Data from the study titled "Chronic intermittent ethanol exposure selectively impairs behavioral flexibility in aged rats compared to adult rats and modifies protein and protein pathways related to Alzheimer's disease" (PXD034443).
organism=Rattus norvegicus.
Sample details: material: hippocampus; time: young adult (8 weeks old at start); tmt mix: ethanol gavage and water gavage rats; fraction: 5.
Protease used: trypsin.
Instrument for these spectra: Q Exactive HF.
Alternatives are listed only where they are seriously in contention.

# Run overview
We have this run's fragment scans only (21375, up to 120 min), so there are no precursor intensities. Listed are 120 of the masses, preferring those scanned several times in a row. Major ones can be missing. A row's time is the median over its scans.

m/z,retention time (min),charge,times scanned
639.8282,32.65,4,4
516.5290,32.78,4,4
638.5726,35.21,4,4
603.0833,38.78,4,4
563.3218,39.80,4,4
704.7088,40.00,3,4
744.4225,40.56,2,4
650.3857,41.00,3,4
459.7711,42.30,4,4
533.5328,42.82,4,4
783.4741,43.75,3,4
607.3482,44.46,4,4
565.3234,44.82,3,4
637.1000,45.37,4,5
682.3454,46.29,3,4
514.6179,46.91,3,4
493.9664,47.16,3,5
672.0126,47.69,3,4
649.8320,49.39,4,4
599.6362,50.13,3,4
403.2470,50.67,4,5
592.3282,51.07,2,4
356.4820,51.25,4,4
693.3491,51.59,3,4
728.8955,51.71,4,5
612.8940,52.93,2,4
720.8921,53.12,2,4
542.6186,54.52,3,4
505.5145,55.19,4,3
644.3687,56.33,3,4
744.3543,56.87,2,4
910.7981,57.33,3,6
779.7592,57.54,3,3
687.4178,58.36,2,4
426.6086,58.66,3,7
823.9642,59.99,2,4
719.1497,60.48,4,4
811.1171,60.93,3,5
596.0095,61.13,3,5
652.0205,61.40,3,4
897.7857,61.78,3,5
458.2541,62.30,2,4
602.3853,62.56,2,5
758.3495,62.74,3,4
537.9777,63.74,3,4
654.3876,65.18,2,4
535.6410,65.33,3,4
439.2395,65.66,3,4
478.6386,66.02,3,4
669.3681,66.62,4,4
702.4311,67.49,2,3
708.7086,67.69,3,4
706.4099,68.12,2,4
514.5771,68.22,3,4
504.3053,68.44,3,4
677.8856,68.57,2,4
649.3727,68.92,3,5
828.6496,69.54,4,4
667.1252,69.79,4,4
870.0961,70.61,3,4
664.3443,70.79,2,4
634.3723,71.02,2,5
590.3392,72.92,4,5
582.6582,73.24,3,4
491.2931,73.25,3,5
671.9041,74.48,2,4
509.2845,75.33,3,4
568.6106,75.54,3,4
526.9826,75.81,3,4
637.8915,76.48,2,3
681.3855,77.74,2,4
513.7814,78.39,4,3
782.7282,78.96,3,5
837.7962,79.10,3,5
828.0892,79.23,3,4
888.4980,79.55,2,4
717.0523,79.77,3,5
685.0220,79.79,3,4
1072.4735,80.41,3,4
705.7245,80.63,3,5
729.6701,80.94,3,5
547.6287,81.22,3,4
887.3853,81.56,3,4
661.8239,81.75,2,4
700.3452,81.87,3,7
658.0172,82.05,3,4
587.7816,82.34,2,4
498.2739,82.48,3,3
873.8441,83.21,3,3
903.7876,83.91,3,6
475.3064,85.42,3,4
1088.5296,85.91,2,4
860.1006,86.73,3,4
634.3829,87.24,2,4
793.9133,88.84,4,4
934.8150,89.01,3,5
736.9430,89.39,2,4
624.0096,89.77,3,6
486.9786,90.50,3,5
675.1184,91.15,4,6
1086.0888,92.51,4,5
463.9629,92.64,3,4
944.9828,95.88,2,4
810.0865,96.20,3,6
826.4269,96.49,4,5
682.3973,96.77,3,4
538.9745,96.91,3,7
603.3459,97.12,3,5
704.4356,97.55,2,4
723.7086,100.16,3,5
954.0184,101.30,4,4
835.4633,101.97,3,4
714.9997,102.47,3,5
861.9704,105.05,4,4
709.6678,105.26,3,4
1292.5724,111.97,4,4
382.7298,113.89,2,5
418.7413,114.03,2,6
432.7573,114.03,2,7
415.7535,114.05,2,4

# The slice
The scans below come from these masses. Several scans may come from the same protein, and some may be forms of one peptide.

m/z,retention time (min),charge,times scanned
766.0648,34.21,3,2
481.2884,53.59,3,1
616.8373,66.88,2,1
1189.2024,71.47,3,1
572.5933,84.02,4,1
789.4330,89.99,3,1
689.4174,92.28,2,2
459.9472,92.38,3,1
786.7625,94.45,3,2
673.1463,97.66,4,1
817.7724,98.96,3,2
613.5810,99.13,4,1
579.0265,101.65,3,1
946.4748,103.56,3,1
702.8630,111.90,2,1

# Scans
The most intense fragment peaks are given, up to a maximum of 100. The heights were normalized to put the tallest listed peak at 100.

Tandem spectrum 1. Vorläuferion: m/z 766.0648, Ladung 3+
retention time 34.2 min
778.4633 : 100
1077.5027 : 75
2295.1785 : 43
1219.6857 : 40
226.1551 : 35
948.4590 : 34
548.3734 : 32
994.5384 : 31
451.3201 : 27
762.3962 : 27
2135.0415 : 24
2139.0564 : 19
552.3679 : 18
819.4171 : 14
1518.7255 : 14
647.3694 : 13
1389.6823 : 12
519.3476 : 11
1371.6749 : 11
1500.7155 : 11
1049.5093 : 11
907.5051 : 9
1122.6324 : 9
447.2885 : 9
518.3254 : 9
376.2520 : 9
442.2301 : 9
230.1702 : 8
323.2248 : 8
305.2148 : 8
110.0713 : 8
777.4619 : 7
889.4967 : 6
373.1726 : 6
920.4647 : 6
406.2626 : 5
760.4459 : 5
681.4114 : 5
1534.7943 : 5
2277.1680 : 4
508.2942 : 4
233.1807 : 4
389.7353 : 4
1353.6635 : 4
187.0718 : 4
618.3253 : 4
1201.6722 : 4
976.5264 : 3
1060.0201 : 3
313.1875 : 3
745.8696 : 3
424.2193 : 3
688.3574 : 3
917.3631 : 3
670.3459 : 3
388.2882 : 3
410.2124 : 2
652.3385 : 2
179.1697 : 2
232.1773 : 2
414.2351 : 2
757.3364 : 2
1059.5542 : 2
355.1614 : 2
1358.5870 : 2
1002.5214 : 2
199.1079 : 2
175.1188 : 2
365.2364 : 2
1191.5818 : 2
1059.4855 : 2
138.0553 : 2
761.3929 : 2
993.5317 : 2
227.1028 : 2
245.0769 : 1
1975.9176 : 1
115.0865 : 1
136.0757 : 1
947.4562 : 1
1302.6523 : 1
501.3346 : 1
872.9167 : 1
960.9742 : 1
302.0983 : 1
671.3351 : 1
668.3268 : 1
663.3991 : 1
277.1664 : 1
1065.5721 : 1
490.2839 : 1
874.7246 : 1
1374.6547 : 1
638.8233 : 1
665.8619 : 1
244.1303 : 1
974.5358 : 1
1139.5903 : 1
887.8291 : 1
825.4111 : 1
Ranking:
* AAAEDGEEPK(+304.21)SEPETK(+304.21) (fairly confident, 90%)
From: DNA repair nuclease/redox regulator APEX1 (Apex1, P43138)
Explained peaks: 451.3201 -> y1, 552.3679 -> y2, 681.4114 -> y3, 778.4633 -> y4, 389.7353 -> y4^2+, 907.5051 -> y5, 994.5384 -> y6, 1302.6523 -> b10, 1389.6823 -> b11, 1518.7255 -> b12, 872.9167 -> b14^2+, 663.3991 -> y3-H2O, 760.4459 -> y4-H2O, 889.4967 -> y5-H2O, 976.5264 -> y6-H2O, 1371.6749 -> b11-H2O, 1500.7155 -> b12-H2O, 115.0865 -> a2, 302.0983 -> int EDG, 305.2148 -> intact tag

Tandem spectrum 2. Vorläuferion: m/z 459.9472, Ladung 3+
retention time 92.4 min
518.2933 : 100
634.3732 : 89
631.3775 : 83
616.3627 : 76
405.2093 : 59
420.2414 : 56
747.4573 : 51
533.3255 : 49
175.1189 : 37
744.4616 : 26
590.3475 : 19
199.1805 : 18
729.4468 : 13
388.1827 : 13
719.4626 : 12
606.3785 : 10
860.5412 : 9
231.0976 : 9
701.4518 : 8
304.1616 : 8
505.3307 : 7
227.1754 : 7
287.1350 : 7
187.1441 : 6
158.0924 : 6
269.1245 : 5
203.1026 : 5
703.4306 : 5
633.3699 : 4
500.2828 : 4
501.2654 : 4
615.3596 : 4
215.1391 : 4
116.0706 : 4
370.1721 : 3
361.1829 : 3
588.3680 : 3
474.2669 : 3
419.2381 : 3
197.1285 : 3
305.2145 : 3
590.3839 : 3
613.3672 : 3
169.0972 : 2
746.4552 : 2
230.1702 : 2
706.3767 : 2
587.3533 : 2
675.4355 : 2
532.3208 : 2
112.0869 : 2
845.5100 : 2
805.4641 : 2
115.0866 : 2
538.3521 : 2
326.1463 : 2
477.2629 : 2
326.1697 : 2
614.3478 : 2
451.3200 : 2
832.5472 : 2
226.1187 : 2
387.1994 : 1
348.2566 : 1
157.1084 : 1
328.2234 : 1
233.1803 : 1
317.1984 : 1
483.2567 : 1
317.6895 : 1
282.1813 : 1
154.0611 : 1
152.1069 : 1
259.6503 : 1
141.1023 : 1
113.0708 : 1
Ranking:
* (+304.21)-DLTLLITER (confident, 99%)
From: Proline rich membrane protein (Shisa4, A0MV40)
Explained peaks: 175.1189 -> y1, 304.1616 -> y2, 405.2093 -> y3, 518.2933 -> y4, 259.6503 -> y4^2+, 631.3775 -> y5, 744.4616 -> y6, 845.5100 -> y7, 420.2414 -> b1, 533.3255 -> b2, 634.3732 -> b3, 747.4573 -> b4, 860.5412 -> b5, 157.1084 -> y1-H2O, 158.0924 -> y1-NH3, 287.1350 -> y2-NH3, 387.1994 -> y3-H2O, 388.1827 -> y3-NH3, 500.2828 -> y4-H2O, 501.2654 -> y4-NH3, 613.3672 -> y5-H2O, 614.3478 -> y5-NH3, 616.3627 -> b3-H2O, 729.4468 -> b4-H2O, 505.3307 -> a2, 606.3785 -> a3, 719.4626 -> a4, 832.5472 -> a5, 187.1441 -> int LT-CO, 197.1285 -> int LT-H2O, 199.1805 -> int LL-CO, 203.1026 -> int TE-CO, 215.1391 -> int LT, 227.1754 -> int LL, 231.0976 -> int TE, 328.2234 -> int LTL, 112.0869 -> imm. R-NH3, 305.2145 -> intact tag

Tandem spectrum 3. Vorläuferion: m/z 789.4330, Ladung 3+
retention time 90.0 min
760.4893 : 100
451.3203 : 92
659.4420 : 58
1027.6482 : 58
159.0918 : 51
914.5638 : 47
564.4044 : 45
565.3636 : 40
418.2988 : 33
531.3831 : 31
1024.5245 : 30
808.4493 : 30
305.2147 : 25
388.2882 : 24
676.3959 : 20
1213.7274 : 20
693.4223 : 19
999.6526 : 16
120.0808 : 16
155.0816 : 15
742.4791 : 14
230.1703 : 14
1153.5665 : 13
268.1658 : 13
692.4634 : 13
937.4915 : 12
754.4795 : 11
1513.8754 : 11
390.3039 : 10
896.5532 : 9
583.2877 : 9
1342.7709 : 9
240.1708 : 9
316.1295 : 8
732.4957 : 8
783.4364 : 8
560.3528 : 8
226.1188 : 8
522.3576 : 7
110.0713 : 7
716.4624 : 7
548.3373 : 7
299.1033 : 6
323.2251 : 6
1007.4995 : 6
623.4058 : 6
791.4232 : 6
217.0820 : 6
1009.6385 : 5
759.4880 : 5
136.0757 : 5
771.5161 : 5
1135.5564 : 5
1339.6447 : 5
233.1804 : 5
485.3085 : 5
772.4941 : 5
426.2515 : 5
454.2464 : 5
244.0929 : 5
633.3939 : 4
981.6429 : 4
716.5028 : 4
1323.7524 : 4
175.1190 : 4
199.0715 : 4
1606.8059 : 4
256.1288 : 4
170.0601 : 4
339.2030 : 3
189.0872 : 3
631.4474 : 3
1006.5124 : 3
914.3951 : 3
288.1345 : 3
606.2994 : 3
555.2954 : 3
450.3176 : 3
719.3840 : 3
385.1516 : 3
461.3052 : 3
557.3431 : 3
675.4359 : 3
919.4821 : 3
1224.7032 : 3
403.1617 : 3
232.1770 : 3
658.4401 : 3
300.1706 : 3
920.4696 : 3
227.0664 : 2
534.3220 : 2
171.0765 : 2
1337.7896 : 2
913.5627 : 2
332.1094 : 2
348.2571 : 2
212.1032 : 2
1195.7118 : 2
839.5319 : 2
Ranking:
* (+304.21)-IIQTPGLWESEN(+0.98)QNK(+304.21) (confident, 99%)
From: Ras-related protein Rab-18 (Rab18, Q5EB77)
Explained peaks: 451.3203 -> y1, 565.3636 -> y2, 693.4223 -> y3, 808.4493 -> y4, 937.4915 -> y5, 1024.5245 -> y6, 1153.5665 -> y7, 1339.6447 -> y8, 1606.8059 -> y11, 418.2988 -> b1, 531.3831 -> b2, 659.4420 -> b3, 760.4893 -> b4, 914.5638 -> b6, 1027.6482 -> b7, 1213.7274 -> b8, 1342.7709 -> b9, 548.3373 -> y2-NH3, 676.3959 -> y3-NH3, 791.4232 -> y4-NH3, 919.4821 -> y5-H2O, 920.4696 -> y5-NH3, 1006.5124 -> y6-H2O, 1007.4995 -> y6-NH3, 1135.5564 -> y7-H2O, 742.4791 -> b4-H2O, 839.5319 -> b5-H2O, 896.5532 -> b6-H2O, 1009.6385 -> b7-H2O, 1195.7118 -> b8-H2O, 390.3039 -> a1, 631.4474 -> a3, 732.4957 -> a4, 999.6526 -> a7, 783.4364 -> precursor-H2O^3+, 155.0816 -> int PG, 189.0872 -> int ES-CO, 199.0715 -> int ES-H2O, 217.0820 -> int ES, 244.0929 -> int N(+0.98)Q, 256.1288 -> int TPG, 268.1658 -> int PGL, 288.1345 -> int WE-CO, 300.1706 -> int LW, 316.1295 -> int WE, 332.1094 -> int SEN(+0.98), 385.1516 -> int WES-H2O, 403.1617 -> int WES, 454.2464 -> int PGLW, 583.2877 -> int PGLWE, 159.0918 -> imm. W, 305.2147 -> intact tag

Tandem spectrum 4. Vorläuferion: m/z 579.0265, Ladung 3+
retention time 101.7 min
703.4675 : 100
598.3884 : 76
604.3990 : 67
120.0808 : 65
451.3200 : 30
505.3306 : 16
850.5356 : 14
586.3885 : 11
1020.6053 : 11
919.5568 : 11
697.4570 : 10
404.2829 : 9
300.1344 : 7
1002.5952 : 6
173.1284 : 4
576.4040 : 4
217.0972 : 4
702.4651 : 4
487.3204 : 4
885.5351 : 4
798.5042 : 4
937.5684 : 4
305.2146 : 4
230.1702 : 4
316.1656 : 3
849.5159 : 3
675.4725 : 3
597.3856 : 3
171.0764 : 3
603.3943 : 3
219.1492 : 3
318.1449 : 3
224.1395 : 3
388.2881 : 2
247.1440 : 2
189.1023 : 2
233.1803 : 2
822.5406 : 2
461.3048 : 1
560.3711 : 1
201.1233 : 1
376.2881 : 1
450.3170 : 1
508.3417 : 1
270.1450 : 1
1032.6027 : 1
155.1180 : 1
Ranking:
* (+304.21)-VTVVFSTVFK(+304.21) (confident, 99%)
From: Actin-related protein 2/3 complex subunit 2 (Arpc2, P85970)
Explained peaks: 451.3200 -> y1, 598.3884 -> y2, 697.4570 -> y3, 798.5042 -> y4, 885.5351 -> y5, 1032.6027 -> y6, 404.2829 -> b1, 505.3306 -> b2, 604.3990 -> b3, 703.4675 -> b4, 850.5356 -> b5, 937.5684 -> b6, 487.3204 -> b2-H2O, 586.3885 -> b3-H2O, 919.5568 -> b6-H2O, 1020.6053 -> b7-H2O, 376.2881 -> a1, 576.4040 -> a3, 675.4725 -> a4, 822.5406 -> a5, 173.1284 -> int TV-CO, 201.1233 -> int TV, 219.1492 -> int VF-CO, 247.1440 -> int VF, 120.0808 -> imm. F, 305.2146 -> intact tag

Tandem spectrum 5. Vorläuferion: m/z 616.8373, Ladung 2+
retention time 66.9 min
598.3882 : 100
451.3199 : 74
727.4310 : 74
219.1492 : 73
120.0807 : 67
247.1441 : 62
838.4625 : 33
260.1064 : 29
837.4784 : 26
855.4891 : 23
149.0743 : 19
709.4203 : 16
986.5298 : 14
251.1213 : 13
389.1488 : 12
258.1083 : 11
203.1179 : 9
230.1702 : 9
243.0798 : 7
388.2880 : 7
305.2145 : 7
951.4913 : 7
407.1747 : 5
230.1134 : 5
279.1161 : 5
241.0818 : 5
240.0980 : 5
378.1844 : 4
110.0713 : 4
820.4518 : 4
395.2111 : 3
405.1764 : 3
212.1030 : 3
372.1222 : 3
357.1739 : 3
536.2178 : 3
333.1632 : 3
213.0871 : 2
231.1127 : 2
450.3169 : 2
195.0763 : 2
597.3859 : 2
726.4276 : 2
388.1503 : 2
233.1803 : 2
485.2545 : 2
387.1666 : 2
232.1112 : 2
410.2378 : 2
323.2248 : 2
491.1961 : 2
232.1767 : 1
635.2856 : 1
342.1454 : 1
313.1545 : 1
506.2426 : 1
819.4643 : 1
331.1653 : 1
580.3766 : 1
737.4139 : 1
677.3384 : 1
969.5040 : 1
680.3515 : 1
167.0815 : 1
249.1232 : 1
Ranking:
* VFMQEFK(+304.21) (confident, 98%)
From: Actin-related protein 2/3 complex subunit 2 (Arpc2, P85970)
Explained peaks: 451.3199 -> y1, 598.3882 -> y2, 727.4310 -> y3, 855.4891 -> y4, 986.5298 -> y5, 247.1441 -> b2, 378.1844 -> b3, 506.2426 -> b4, 635.2856 -> b5, 580.3766 -> y2-H2O, 709.4203 -> y3-H2O, 837.4784 -> y4-H2O, 838.4625 -> y4-NH3, 969.5040 -> y5-NH3, 485.2545 -> y5-NH3^2+, 219.1492 -> a2, 230.1134 -> int QE-CO, 232.1112 -> int MQ-CO, 240.0980 -> int QE-H2O, 251.1213 -> int FM-CO, 258.1083 -> int QE, 260.1064 -> int MQ, 279.1161 -> int FM, 387.1666 -> int QEF-H2O, 389.1488 -> int MQE, 405.1764 -> int QEF, 407.1747 -> int FMQ, 536.2178 -> int FMQE, 120.0807 -> imm. F, 305.2145 -> intact tag

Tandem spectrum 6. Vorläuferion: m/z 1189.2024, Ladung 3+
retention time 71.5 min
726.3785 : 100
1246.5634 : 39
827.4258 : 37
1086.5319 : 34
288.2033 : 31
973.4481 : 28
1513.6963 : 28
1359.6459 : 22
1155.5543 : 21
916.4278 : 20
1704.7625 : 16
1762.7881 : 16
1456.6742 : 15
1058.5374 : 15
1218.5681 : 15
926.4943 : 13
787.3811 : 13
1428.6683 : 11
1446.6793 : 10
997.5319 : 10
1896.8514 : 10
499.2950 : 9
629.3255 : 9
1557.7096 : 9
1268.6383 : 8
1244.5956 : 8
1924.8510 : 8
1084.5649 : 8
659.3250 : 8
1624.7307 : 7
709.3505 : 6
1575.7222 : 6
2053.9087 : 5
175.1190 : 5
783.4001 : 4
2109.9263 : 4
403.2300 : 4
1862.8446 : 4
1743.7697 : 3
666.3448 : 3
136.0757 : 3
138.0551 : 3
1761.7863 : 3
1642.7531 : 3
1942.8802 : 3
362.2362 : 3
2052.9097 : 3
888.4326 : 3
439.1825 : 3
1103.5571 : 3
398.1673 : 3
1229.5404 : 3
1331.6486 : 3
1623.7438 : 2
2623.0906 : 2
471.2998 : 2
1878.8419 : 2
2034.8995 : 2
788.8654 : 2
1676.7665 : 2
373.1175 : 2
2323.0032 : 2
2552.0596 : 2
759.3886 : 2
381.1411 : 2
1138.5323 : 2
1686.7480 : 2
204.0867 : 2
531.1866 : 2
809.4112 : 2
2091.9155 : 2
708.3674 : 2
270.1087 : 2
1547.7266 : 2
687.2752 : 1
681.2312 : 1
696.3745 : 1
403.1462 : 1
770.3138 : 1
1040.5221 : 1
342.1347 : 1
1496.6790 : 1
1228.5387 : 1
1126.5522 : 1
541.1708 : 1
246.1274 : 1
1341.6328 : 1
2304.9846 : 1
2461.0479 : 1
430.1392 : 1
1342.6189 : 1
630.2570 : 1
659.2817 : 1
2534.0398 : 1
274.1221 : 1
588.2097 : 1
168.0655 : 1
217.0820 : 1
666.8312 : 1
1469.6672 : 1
Ranking: none found

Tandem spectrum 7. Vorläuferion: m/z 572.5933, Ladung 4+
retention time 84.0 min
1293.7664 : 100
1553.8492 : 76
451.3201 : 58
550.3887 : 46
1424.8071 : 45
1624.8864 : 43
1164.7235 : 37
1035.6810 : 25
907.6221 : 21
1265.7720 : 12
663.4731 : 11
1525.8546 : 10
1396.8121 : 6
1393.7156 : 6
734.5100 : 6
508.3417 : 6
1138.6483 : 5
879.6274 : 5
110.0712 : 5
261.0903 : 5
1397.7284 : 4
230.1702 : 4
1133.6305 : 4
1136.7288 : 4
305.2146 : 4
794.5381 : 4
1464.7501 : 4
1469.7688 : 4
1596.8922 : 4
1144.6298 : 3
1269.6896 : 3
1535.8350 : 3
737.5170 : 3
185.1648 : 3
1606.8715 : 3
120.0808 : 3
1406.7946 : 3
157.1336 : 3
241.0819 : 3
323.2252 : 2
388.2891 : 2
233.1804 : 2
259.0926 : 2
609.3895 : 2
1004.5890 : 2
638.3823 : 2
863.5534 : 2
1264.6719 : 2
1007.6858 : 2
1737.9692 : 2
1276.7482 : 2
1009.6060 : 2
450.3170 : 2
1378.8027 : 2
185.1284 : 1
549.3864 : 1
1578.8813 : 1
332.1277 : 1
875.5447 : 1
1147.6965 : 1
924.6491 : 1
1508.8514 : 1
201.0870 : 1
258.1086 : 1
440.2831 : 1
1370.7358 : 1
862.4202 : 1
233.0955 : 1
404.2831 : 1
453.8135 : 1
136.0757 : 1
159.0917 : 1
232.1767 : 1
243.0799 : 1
Ranking:
* (+304.21)-K(+304.21)GIQEEMEALVK(+304.21) (confident, 99%)
From: Dihydropyrimidinase-related protein 2 (Dpysl2, P47942)
Explained peaks: 451.3201 -> y1, 550.3887 -> y2, 663.4731 -> y3, 734.5100 -> y4, 863.5534 -> y5, 737.5170 -> b1, 794.5381 -> b2, 907.6221 -> b3, 1035.6810 -> b4, 1164.7235 -> b5, 1293.7664 -> b6, 1424.8071 -> b7, 1553.8492 -> b8, 1624.8864 -> b9, 1737.9692 -> b10, 1147.6965 -> b5-NH3, 1276.7482 -> b6-NH3, 638.3823 -> b6-H2O^2+, 1406.7946 -> b7-H2O, 1535.8350 -> b8-H2O, 1606.8715 -> b9-H2O, 879.6274 -> a3, 1007.6858 -> a4, 1136.7288 -> a5, 1265.7720 -> a6, 1396.8121 -> a7, 1525.8546 -> a8, 1596.8922 -> a9, 157.1336 -> int AL-CO, 185.1284 -> int AL, 201.0870 -> int EA, 233.0955 -> int EM-CO, 241.0819 -> int EE-H2O, 243.0799 -> int EM-H2O, 258.1086 -> int QE, 259.0926 -> int EE, 261.0903 -> int EM, 332.1277 -> int MEA, 305.2146 -> intact tag

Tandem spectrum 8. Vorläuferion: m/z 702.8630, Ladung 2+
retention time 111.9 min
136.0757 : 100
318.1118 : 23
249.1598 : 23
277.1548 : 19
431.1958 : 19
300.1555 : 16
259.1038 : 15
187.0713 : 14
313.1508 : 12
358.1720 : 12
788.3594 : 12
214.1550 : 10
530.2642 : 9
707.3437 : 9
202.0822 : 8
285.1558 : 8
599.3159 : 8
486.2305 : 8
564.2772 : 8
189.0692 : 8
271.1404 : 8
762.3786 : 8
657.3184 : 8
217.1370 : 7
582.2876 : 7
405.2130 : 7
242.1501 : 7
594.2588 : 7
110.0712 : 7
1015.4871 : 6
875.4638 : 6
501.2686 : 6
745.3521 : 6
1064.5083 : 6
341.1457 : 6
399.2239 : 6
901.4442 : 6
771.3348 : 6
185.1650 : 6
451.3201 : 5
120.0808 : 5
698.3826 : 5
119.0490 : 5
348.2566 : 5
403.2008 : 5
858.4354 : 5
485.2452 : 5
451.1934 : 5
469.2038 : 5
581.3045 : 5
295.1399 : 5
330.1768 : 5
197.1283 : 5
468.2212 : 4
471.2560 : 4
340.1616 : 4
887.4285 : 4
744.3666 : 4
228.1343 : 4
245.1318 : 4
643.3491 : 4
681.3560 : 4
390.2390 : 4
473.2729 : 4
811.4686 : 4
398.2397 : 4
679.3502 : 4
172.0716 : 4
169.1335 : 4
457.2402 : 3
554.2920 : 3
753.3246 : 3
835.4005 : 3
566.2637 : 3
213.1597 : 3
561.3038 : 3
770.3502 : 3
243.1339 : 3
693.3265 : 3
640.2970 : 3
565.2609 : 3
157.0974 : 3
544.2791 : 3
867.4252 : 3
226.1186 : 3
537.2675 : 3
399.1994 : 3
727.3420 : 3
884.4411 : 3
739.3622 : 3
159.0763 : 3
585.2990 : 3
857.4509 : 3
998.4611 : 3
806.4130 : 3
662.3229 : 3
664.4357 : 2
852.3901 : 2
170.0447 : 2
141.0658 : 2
Ranking: no reliable match

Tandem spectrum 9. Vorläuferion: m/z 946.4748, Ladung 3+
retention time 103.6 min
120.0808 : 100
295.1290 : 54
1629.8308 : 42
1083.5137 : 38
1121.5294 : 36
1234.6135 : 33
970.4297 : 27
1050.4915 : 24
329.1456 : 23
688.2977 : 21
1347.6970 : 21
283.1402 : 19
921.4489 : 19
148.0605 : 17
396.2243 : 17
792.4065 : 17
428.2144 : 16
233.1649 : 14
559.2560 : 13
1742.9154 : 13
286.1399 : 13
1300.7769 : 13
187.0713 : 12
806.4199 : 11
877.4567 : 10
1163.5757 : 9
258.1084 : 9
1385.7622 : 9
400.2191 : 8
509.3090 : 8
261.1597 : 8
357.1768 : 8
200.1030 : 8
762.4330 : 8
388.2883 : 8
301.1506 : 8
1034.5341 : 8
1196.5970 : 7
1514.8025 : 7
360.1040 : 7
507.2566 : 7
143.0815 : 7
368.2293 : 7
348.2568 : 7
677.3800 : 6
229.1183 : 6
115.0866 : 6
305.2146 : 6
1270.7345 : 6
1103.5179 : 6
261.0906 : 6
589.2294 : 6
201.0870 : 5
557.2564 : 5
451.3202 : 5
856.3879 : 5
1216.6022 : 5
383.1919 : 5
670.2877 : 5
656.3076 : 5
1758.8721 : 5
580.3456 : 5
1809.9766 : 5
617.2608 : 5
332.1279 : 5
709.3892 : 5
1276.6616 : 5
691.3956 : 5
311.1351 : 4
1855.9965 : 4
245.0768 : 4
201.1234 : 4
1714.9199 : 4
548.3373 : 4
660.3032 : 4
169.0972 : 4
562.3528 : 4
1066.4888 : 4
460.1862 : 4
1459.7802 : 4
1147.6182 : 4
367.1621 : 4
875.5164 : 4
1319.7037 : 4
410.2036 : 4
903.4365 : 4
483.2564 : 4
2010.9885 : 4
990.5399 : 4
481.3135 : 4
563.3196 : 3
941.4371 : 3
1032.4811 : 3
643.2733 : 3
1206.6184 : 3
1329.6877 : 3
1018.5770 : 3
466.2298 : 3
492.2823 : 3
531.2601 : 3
Ranking:
* AAGEVMEPANLLAEEK(+304.21)DEDLLFE (confident, 99%)
From: V-type proton ATPase subunit D (Atp6v1d, A0A8I6A161)
Explained peaks: 148.0605 -> y1, 295.1290 -> y2, 143.0815 -> b2, 200.1030 -> b3, 329.1456 -> b4, 428.2144 -> b5, 559.2560 -> b6, 688.2977 -> b7, 856.3879 -> b9, 970.4297 -> b10, 1083.5137 -> b11, 1196.5970 -> b12, 311.1351 -> b4-H2O, 410.2036 -> b5-H2O, 670.2877 -> b7-H2O, 1066.4888 -> b11-NH3, 115.0866 -> a2, 301.1506 -> a4, 400.2191 -> a5, 531.2601 -> a6, 660.3032 -> a7, 258.1084 -> int AGE, 283.1402 -> int PAN, 286.1399 -> int GEV, 357.1768 -> int AGEV, 360.1040 -> int DED, 396.2243 -> int PANL, 509.3090 -> int PANLL, 580.3456 -> int PANLLA, 677.3800 -> int EK(+304.21)D, 691.3956 -> int EEK(+304.21), 762.4330 -> int AEEK(+304.21), 792.4065 -> int K(+304.21)DED, 806.4199 -> int EEK(+304.21)D, 120.0808 -> imm. F, 305.2146 -> intact tag

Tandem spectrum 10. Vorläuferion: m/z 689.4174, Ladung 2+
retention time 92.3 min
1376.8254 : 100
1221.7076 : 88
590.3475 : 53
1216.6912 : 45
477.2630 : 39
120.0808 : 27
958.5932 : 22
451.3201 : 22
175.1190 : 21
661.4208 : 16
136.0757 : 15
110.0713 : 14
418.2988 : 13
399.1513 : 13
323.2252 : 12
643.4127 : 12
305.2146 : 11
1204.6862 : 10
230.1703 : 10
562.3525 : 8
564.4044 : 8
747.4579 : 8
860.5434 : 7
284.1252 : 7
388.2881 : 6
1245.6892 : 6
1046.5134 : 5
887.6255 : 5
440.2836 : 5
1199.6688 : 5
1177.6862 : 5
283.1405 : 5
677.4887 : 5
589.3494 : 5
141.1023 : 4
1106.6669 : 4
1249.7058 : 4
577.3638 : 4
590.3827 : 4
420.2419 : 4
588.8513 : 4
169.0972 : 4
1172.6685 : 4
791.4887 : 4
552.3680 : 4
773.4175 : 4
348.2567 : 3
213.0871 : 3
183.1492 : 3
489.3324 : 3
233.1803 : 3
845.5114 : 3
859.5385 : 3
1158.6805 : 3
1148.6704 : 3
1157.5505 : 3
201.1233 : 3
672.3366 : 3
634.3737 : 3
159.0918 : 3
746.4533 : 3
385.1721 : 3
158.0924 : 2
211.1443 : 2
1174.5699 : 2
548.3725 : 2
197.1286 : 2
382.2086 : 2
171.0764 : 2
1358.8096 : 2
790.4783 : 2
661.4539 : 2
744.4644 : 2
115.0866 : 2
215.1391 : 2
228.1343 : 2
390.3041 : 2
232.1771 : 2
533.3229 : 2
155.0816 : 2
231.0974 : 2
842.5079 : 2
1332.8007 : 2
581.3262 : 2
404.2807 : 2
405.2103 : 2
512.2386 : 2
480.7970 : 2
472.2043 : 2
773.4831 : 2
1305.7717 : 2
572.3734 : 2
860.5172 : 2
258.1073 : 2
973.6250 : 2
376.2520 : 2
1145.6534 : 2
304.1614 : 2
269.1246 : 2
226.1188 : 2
The same neutral mass as scan 2, in a different charge state and at about the same time. Recurring here: scan 2's b3, b4, b5, y1, y2, y3, y6 and y7.
Ranking:
* (+304.21)-DLTLLITER (fairly confident, 90%)
From: Proline rich membrane protein (Shisa4, A0MV40)
Explained peaks: 175.1190 -> y1, 304.1614 -> y2, 405.2103 -> y3, 744.4644 -> y6, 845.5114 -> y7, 958.5932 -> y8, 420.2419 -> b1, 533.3229 -> b2, 634.3737 -> b3, 747.4579 -> b4, 860.5434 -> b5, 973.6250 -> b6, 158.0924 -> y1-NH3, 305.2146 -> intact tag

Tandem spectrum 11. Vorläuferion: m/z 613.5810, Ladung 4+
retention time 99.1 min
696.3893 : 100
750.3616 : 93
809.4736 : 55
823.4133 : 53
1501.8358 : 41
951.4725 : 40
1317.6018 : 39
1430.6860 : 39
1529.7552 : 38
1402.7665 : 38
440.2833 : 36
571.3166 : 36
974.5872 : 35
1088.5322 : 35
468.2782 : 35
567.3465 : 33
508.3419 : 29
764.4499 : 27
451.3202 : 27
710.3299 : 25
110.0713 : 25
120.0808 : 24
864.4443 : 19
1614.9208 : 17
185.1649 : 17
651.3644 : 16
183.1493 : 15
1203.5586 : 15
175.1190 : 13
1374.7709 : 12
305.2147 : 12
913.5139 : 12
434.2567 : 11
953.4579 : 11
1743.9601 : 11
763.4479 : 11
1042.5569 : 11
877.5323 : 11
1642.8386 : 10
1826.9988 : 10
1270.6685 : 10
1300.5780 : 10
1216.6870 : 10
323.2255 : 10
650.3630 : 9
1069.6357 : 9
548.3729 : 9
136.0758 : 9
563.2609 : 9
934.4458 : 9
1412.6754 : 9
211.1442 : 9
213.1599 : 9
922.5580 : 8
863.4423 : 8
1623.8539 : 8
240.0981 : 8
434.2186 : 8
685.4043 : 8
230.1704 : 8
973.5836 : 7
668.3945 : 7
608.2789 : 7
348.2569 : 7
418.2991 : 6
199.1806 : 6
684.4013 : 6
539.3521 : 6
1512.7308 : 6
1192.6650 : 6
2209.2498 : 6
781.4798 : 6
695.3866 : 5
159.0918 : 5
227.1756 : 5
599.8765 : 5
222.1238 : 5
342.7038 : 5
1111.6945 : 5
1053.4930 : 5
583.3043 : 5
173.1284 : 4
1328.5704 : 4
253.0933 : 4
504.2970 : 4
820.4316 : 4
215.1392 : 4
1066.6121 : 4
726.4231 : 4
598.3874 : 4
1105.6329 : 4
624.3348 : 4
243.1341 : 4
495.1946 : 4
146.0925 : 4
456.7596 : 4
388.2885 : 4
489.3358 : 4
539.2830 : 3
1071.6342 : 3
Ranking:
* (+304.21)-YVELIVINDHQLFEQMR (confident, 99%)
From: ADAM metallopeptidase domain 11 (Adam11, D4A6U1)
Explained peaks: 175.1190 -> y1, 434.2186 -> y3, 563.2609 -> y4, 710.3299 -> y5, 823.4133 -> y6, 951.4725 -> y7, 1088.5322 -> y8, 1203.5586 -> y9, 1317.6018 -> y10, 1430.6860 -> y11, 1529.7552 -> y12, 1642.8386 -> y13, 468.2782 -> b1, 567.3465 -> b2, 696.3893 -> b3, 809.4736 -> b4, 922.5580 -> b5, 934.4458 -> y7-NH3, 1300.5780 -> y10-NH3, 1412.6754 -> y11-H2O, 1512.7308 -> y12-NH3, 440.2833 -> a1, 539.3521 -> a2, 668.3945 -> a3, 781.4798 -> a4, 185.1649 -> int IV-CO, 199.1806 -> int LI-CO, 213.1599 -> int IV, 215.1392 -> int EL-CO, 227.1756 -> int LI, 243.1341 -> int EL, 253.0933 -> int DH, 495.1946 -> int NDHQ, 110.0713 -> imm. H, 120.0808 -> imm. F, 136.0758 -> imm. Y, 305.2147 -> intact tag
Probably mixed in: (+304.21)-ENSDIPILFSLQR [z=3] - 650.3630 -> y5, 750.3616 -> b4, 763.4479 -> y6, 863.4423 -> b5, 973.5836 -> y8, 1402.7665 -> y12

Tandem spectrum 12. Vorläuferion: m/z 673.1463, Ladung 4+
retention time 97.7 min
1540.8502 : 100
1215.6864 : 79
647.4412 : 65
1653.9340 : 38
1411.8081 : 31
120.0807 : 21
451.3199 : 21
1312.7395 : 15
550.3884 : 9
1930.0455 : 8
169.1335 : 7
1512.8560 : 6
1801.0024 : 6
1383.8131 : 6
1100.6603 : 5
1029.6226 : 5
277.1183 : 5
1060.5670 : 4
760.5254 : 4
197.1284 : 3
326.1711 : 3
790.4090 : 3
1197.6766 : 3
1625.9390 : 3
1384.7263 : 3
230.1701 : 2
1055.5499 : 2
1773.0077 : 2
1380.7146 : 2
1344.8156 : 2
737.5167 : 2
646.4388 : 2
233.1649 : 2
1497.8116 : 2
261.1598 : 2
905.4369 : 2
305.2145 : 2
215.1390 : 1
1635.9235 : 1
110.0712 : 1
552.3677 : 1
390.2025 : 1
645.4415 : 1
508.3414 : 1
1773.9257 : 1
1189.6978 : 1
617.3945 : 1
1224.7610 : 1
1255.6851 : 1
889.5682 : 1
Ranking:
* (+304.21)-K(+304.21)YEADPVELFEIPVK(+304.21) (confident, 99%)
From: Glycerophosphocholine phosphodiesterase GPCPD1 (Gpcpd1, Q80VJ4)
Explained peaks: 451.3199 -> y1, 550.3884 -> y2, 647.4412 -> y3, 760.5254 -> y4, 889.5682 -> y5, 737.5167 -> b1, 1029.6226 -> b3, 1100.6603 -> b4, 1215.6864 -> b5, 1312.7395 -> b6, 1411.8081 -> b7, 1540.8502 -> b8, 1653.9340 -> b9, 1801.0024 -> b10, 1930.0455 -> b11, 1197.6766 -> b5-H2O, 1635.9235 -> b9-H2O, 1383.8131 -> a7, 1512.8560 -> a8, 1625.9390 -> a9, 1773.0077 -> a10, 169.1335 -> int PV-CO, 197.1284 -> int PV, 233.1649 -> int LF-CO, 261.1598 -> int LF, 277.1183 -> int FE, 326.1711 -> int PVE, 390.2025 -> int ELF, 120.0807 -> imm. F, 305.2145 -> intact tag

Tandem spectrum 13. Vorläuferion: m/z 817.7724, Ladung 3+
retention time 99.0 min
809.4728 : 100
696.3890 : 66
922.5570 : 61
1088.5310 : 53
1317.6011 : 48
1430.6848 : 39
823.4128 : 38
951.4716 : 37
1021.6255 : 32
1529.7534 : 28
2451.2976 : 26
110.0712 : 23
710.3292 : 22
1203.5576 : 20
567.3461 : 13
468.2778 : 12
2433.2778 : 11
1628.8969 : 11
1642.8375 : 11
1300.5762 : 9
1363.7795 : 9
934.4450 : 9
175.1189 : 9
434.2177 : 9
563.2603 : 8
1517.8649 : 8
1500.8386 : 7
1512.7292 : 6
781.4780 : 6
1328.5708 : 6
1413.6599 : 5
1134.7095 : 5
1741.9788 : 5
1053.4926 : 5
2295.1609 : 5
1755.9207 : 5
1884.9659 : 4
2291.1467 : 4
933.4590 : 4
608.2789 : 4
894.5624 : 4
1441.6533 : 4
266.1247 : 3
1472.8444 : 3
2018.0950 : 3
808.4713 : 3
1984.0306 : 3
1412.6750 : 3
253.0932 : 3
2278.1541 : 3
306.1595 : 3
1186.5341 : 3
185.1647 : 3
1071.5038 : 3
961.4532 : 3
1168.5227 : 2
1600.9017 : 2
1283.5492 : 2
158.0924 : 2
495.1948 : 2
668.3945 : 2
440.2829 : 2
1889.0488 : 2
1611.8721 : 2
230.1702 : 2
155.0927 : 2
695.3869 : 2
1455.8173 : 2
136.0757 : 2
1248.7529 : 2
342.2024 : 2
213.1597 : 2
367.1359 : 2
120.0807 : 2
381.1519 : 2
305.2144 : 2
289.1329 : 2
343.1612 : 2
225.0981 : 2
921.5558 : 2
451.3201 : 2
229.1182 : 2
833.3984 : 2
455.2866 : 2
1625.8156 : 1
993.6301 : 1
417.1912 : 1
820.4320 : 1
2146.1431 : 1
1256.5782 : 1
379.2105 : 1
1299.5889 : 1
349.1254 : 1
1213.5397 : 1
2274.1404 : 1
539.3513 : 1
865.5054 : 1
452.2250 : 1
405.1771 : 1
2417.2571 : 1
The same neutral mass as scan 11, in a different charge state and at about the same time. The peaks in common include scan 11's y6, y7, y8, y9, y10, y11, y12 and y13.
Ranking:
* (+304.21)-YVELIVINDHQLFEQMR (confident, 99%)
From: ADAM metallopeptidase domain 11 (Adam11, D4A6U1)
Explained peaks: 175.1189 -> y1, 306.1595 -> y2, 434.2177 -> y3, 563.2603 -> y4, 710.3292 -> y5, 823.4128 -> y6, 951.4716 -> y7, 1088.5310 -> y8, 1203.5576 -> y9, 1317.6011 -> y10, 1430.6848 -> y11, 1529.7534 -> y12, 1642.8375 -> y13, 1755.9207 -> y14, 1884.9659 -> y15, 1984.0306 -> y16, 468.2778 -> b1, 567.3461 -> b2, 696.3890 -> b3, 809.4728 -> b4, 922.5570 -> b5, 1021.6255 -> b6, 1134.7095 -> b7, 1248.7529 -> b8, 1363.7795 -> b9, 1500.8386 -> b10, 1628.8969 -> b11, 1741.9788 -> b12, 1889.0488 -> b13, 2018.0950 -> b14, 2146.1431 -> b15, 158.0924 -> y1-NH3, 289.1329 -> y2-NH3, 417.1912 -> y3-NH3, 933.4590 -> y7-H2O, 934.4450 -> y7-NH3, 1071.5038 -> y8-NH3, 1186.5341 -> y9-NH3, 1299.5889 -> y10-H2O, 1300.5762 -> y10-NH3, 1412.6750 -> y11-H2O, 1413.6599 -> y11-NH3, 1512.7292 -> y12-NH3, 1625.8156 -> y13-NH3, 1611.8721 -> b11-NH3, 440.2829 -> a1, 539.3513 -> a2, 668.3945 -> a3, 781.4780 -> a4, 894.5624 -> a5, 993.6301 -> a6, 1472.8444 -> a10, 1600.9017 -> a11, 2451.2976 -> precursor, 185.1647 -> int IV-CO, 213.1597 -> int IV, 225.0981 -> int DH-CO, 229.1182 -> int VE, 253.0932 -> int DH, 266.1247 -> int HQ, 342.2024 -> int VEL, 343.1612 -> int IND, 367.1359 -> int NDH, 379.2105 -> int HQL, 381.1519 -> int DHQ, 405.1771 -> int FEQ, 455.2866 -> int VELI, 495.1948 -> int NDHQ, 110.0712 -> imm. H, 120.0807 -> imm. F, 136.0757 -> imm. Y, 305.2144 -> intact tag

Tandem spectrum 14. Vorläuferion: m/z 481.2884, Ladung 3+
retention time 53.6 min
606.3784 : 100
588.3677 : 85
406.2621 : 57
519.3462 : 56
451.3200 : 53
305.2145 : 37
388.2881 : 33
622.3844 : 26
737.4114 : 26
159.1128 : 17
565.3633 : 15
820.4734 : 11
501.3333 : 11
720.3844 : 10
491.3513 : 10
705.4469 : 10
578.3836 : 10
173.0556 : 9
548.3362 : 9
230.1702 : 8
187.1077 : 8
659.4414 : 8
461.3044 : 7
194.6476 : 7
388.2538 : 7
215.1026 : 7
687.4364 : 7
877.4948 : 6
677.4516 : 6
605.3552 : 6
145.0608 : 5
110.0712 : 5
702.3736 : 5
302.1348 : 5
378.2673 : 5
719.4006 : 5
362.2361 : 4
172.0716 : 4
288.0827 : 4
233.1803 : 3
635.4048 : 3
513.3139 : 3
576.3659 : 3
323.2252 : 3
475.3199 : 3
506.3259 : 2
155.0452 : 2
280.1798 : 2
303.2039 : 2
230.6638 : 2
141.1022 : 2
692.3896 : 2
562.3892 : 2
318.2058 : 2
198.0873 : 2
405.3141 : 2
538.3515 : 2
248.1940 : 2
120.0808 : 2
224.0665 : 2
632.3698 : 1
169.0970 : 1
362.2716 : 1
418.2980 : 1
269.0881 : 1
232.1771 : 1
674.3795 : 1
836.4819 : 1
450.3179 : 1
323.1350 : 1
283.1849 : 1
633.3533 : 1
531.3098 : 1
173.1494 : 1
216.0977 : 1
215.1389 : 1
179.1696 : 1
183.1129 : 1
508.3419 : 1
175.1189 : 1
Ranking:
* (+304.21)-TISVDGNK(+304.21) (confident, 99%)
From: Ras-related protein Rab-18 (Rab18, Q5EB77)
Explained peaks: 451.3200 -> y1, 565.3633 -> y2, 283.1849 -> y2^2+, 622.3844 -> y3, 737.4114 -> y4, 836.4819 -> y5, 406.2621 -> b1, 519.3462 -> b2, 606.3784 -> b3, 705.4469 -> b4, 820.4734 -> b5, 877.4948 -> b6, 548.3362 -> y2-NH3, 605.3552 -> y3-NH3, 719.4006 -> y4-H2O, 720.3844 -> y4-NH3, 501.3333 -> b2-H2O, 588.3677 -> b3-H2O, 687.4364 -> b4-H2O, 378.2673 -> a1, 491.3513 -> a2, 578.3836 -> a3, 677.4516 -> a4, 145.0608 -> int DG-CO, 159.1128 -> int SV-CO, 169.0970 -> int SV-H2O, 172.0716 -> int GN, 173.0556 -> int DG, 187.1077 -> int SV, 215.1026 -> int VD, 302.1348 -> int SVD, 305.2145 -> intact tag

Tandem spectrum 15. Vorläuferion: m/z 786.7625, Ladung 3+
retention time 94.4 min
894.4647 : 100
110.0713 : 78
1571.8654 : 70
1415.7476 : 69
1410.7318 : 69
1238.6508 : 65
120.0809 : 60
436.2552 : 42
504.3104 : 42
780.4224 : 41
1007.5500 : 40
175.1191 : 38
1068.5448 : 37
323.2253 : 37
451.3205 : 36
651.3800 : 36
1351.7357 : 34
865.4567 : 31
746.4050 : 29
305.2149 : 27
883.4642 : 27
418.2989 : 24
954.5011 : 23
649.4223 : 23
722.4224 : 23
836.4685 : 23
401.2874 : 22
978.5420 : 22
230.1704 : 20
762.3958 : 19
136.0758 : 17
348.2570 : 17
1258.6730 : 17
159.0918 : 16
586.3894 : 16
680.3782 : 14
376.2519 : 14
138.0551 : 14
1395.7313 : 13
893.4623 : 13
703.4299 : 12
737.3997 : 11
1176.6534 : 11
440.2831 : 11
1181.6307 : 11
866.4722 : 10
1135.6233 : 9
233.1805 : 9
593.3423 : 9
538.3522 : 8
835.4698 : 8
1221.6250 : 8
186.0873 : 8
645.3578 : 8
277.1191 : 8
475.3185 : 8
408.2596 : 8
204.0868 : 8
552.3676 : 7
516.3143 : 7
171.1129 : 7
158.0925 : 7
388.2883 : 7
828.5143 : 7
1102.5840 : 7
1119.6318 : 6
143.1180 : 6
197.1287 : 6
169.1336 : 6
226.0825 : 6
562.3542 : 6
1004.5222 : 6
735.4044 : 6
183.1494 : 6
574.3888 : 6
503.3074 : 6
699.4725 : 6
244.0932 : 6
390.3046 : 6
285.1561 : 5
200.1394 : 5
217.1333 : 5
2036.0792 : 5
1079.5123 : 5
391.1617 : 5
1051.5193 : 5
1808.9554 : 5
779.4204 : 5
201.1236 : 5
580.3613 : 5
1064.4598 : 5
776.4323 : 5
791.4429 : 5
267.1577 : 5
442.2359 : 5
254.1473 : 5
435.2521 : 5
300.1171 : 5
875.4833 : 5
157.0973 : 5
Ranking:
* (+304.21)-AQFENILGINAHTEDLLR (confident, 99%)
From: Glycerophosphocholine phosphodiesterase GPCPD1 (Gpcpd1, Q80VJ4)
Explained peaks: 175.1191 -> y1, 401.2874 -> y3, 516.3143 -> y4, 645.3578 -> y5, 746.4050 -> y6, 883.4642 -> y7, 442.2359 -> y7^2+, 954.5011 -> y8, 1068.5448 -> y9, 1181.6307 -> y10, 1238.6508 -> y11, 1351.7357 -> y12, 376.2519 -> b1, 504.3104 -> b2, 651.3800 -> b3, 780.4224 -> b4, 894.4647 -> b5, 1007.5500 -> b6, 158.0925 -> y1-NH3, 865.4567 -> y7-H2O, 1051.5193 -> y9-NH3, 1221.6250 -> y11-NH3, 348.2570 -> a1, 866.4722 -> a5, 143.1180 -> int LG-CO, 171.1129 -> int LG, 186.0873 -> int NA, 226.0825 -> int EN-H2O, 244.0932 -> int EN, 277.1191 -> int FE, 285.1561 -> int GIN, 391.1617 -> int FEN, 110.0713 -> imm. H, 120.0809 -> imm. F, 305.2149 -> intact tag

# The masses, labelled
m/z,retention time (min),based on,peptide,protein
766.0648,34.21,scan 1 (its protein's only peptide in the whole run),AAAEDGEEPK(+304.21)SEPETK(+304.21),Apex1 (rests on one peptide)
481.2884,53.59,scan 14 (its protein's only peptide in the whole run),(+304.21)-TISVDGNK(+304.21),Rab18 (rests on one peptide)
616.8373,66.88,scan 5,VFMQEFK(+304.21),Arpc2
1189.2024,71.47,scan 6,unassigned,-
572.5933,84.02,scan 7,(+304.21)-K(+304.21)GIQEEMEALVK(+304.21),Dpysl2
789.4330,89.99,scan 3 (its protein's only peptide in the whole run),(+304.21)-IIQTPGLWESEN(+0.98)QNK(+304.21),Rab18 (rests on one peptide)
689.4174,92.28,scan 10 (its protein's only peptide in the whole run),(+304.21)-DLTLLITER,Shisa4 (rests on one peptide)
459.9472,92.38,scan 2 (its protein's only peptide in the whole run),(+304.21)-DLTLLITER,Shisa4 (rests on one peptide)
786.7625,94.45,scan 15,(+304.21)-AQFENILGINAHTEDLLR,Gpcpd1
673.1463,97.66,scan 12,(+304.21)-K(+304.21)YEADPVELFEIPVK(+304.21),Gpcpd1
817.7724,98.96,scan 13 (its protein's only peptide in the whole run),(+304.21)-YVELIVINDHQLFEQMR,Adam11 (rests on one peptide)
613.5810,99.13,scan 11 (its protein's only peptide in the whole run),(+304.21)-YVELIVINDHQLFEQMR,Adam11 (rests on one peptide)
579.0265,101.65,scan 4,(+304.21)-VTVVFSTVFK(+304.21),Arpc2
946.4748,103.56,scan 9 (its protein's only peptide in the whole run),AAGEVMEPANLLAEEK(+304.21)DEDLLFE,Atp6v1d (rests on one peptide)
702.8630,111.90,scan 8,unassigned,-

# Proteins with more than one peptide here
- Scans 3 and 14: 2 peptides of Ras-related protein Rab-18 (Rab18, Q5EB77). These scans cover residues 49-56 and 169-183 of its 206 residues.
- Scans 4 and 5: 2 peptides of Actin-related protein 2/3 complex subunit 2 (Arpc2, P85970). These scans cover residues 161-170 and 180-186 of its 300 residues.
- Scans 12 and 15: 2 peptides of Glycerophosphocholine phosphodiesterase GPCPD1 (Gpcpd1, Q80VJ4). These scans cover residues 384-398 and 550-567 of its 672 residues.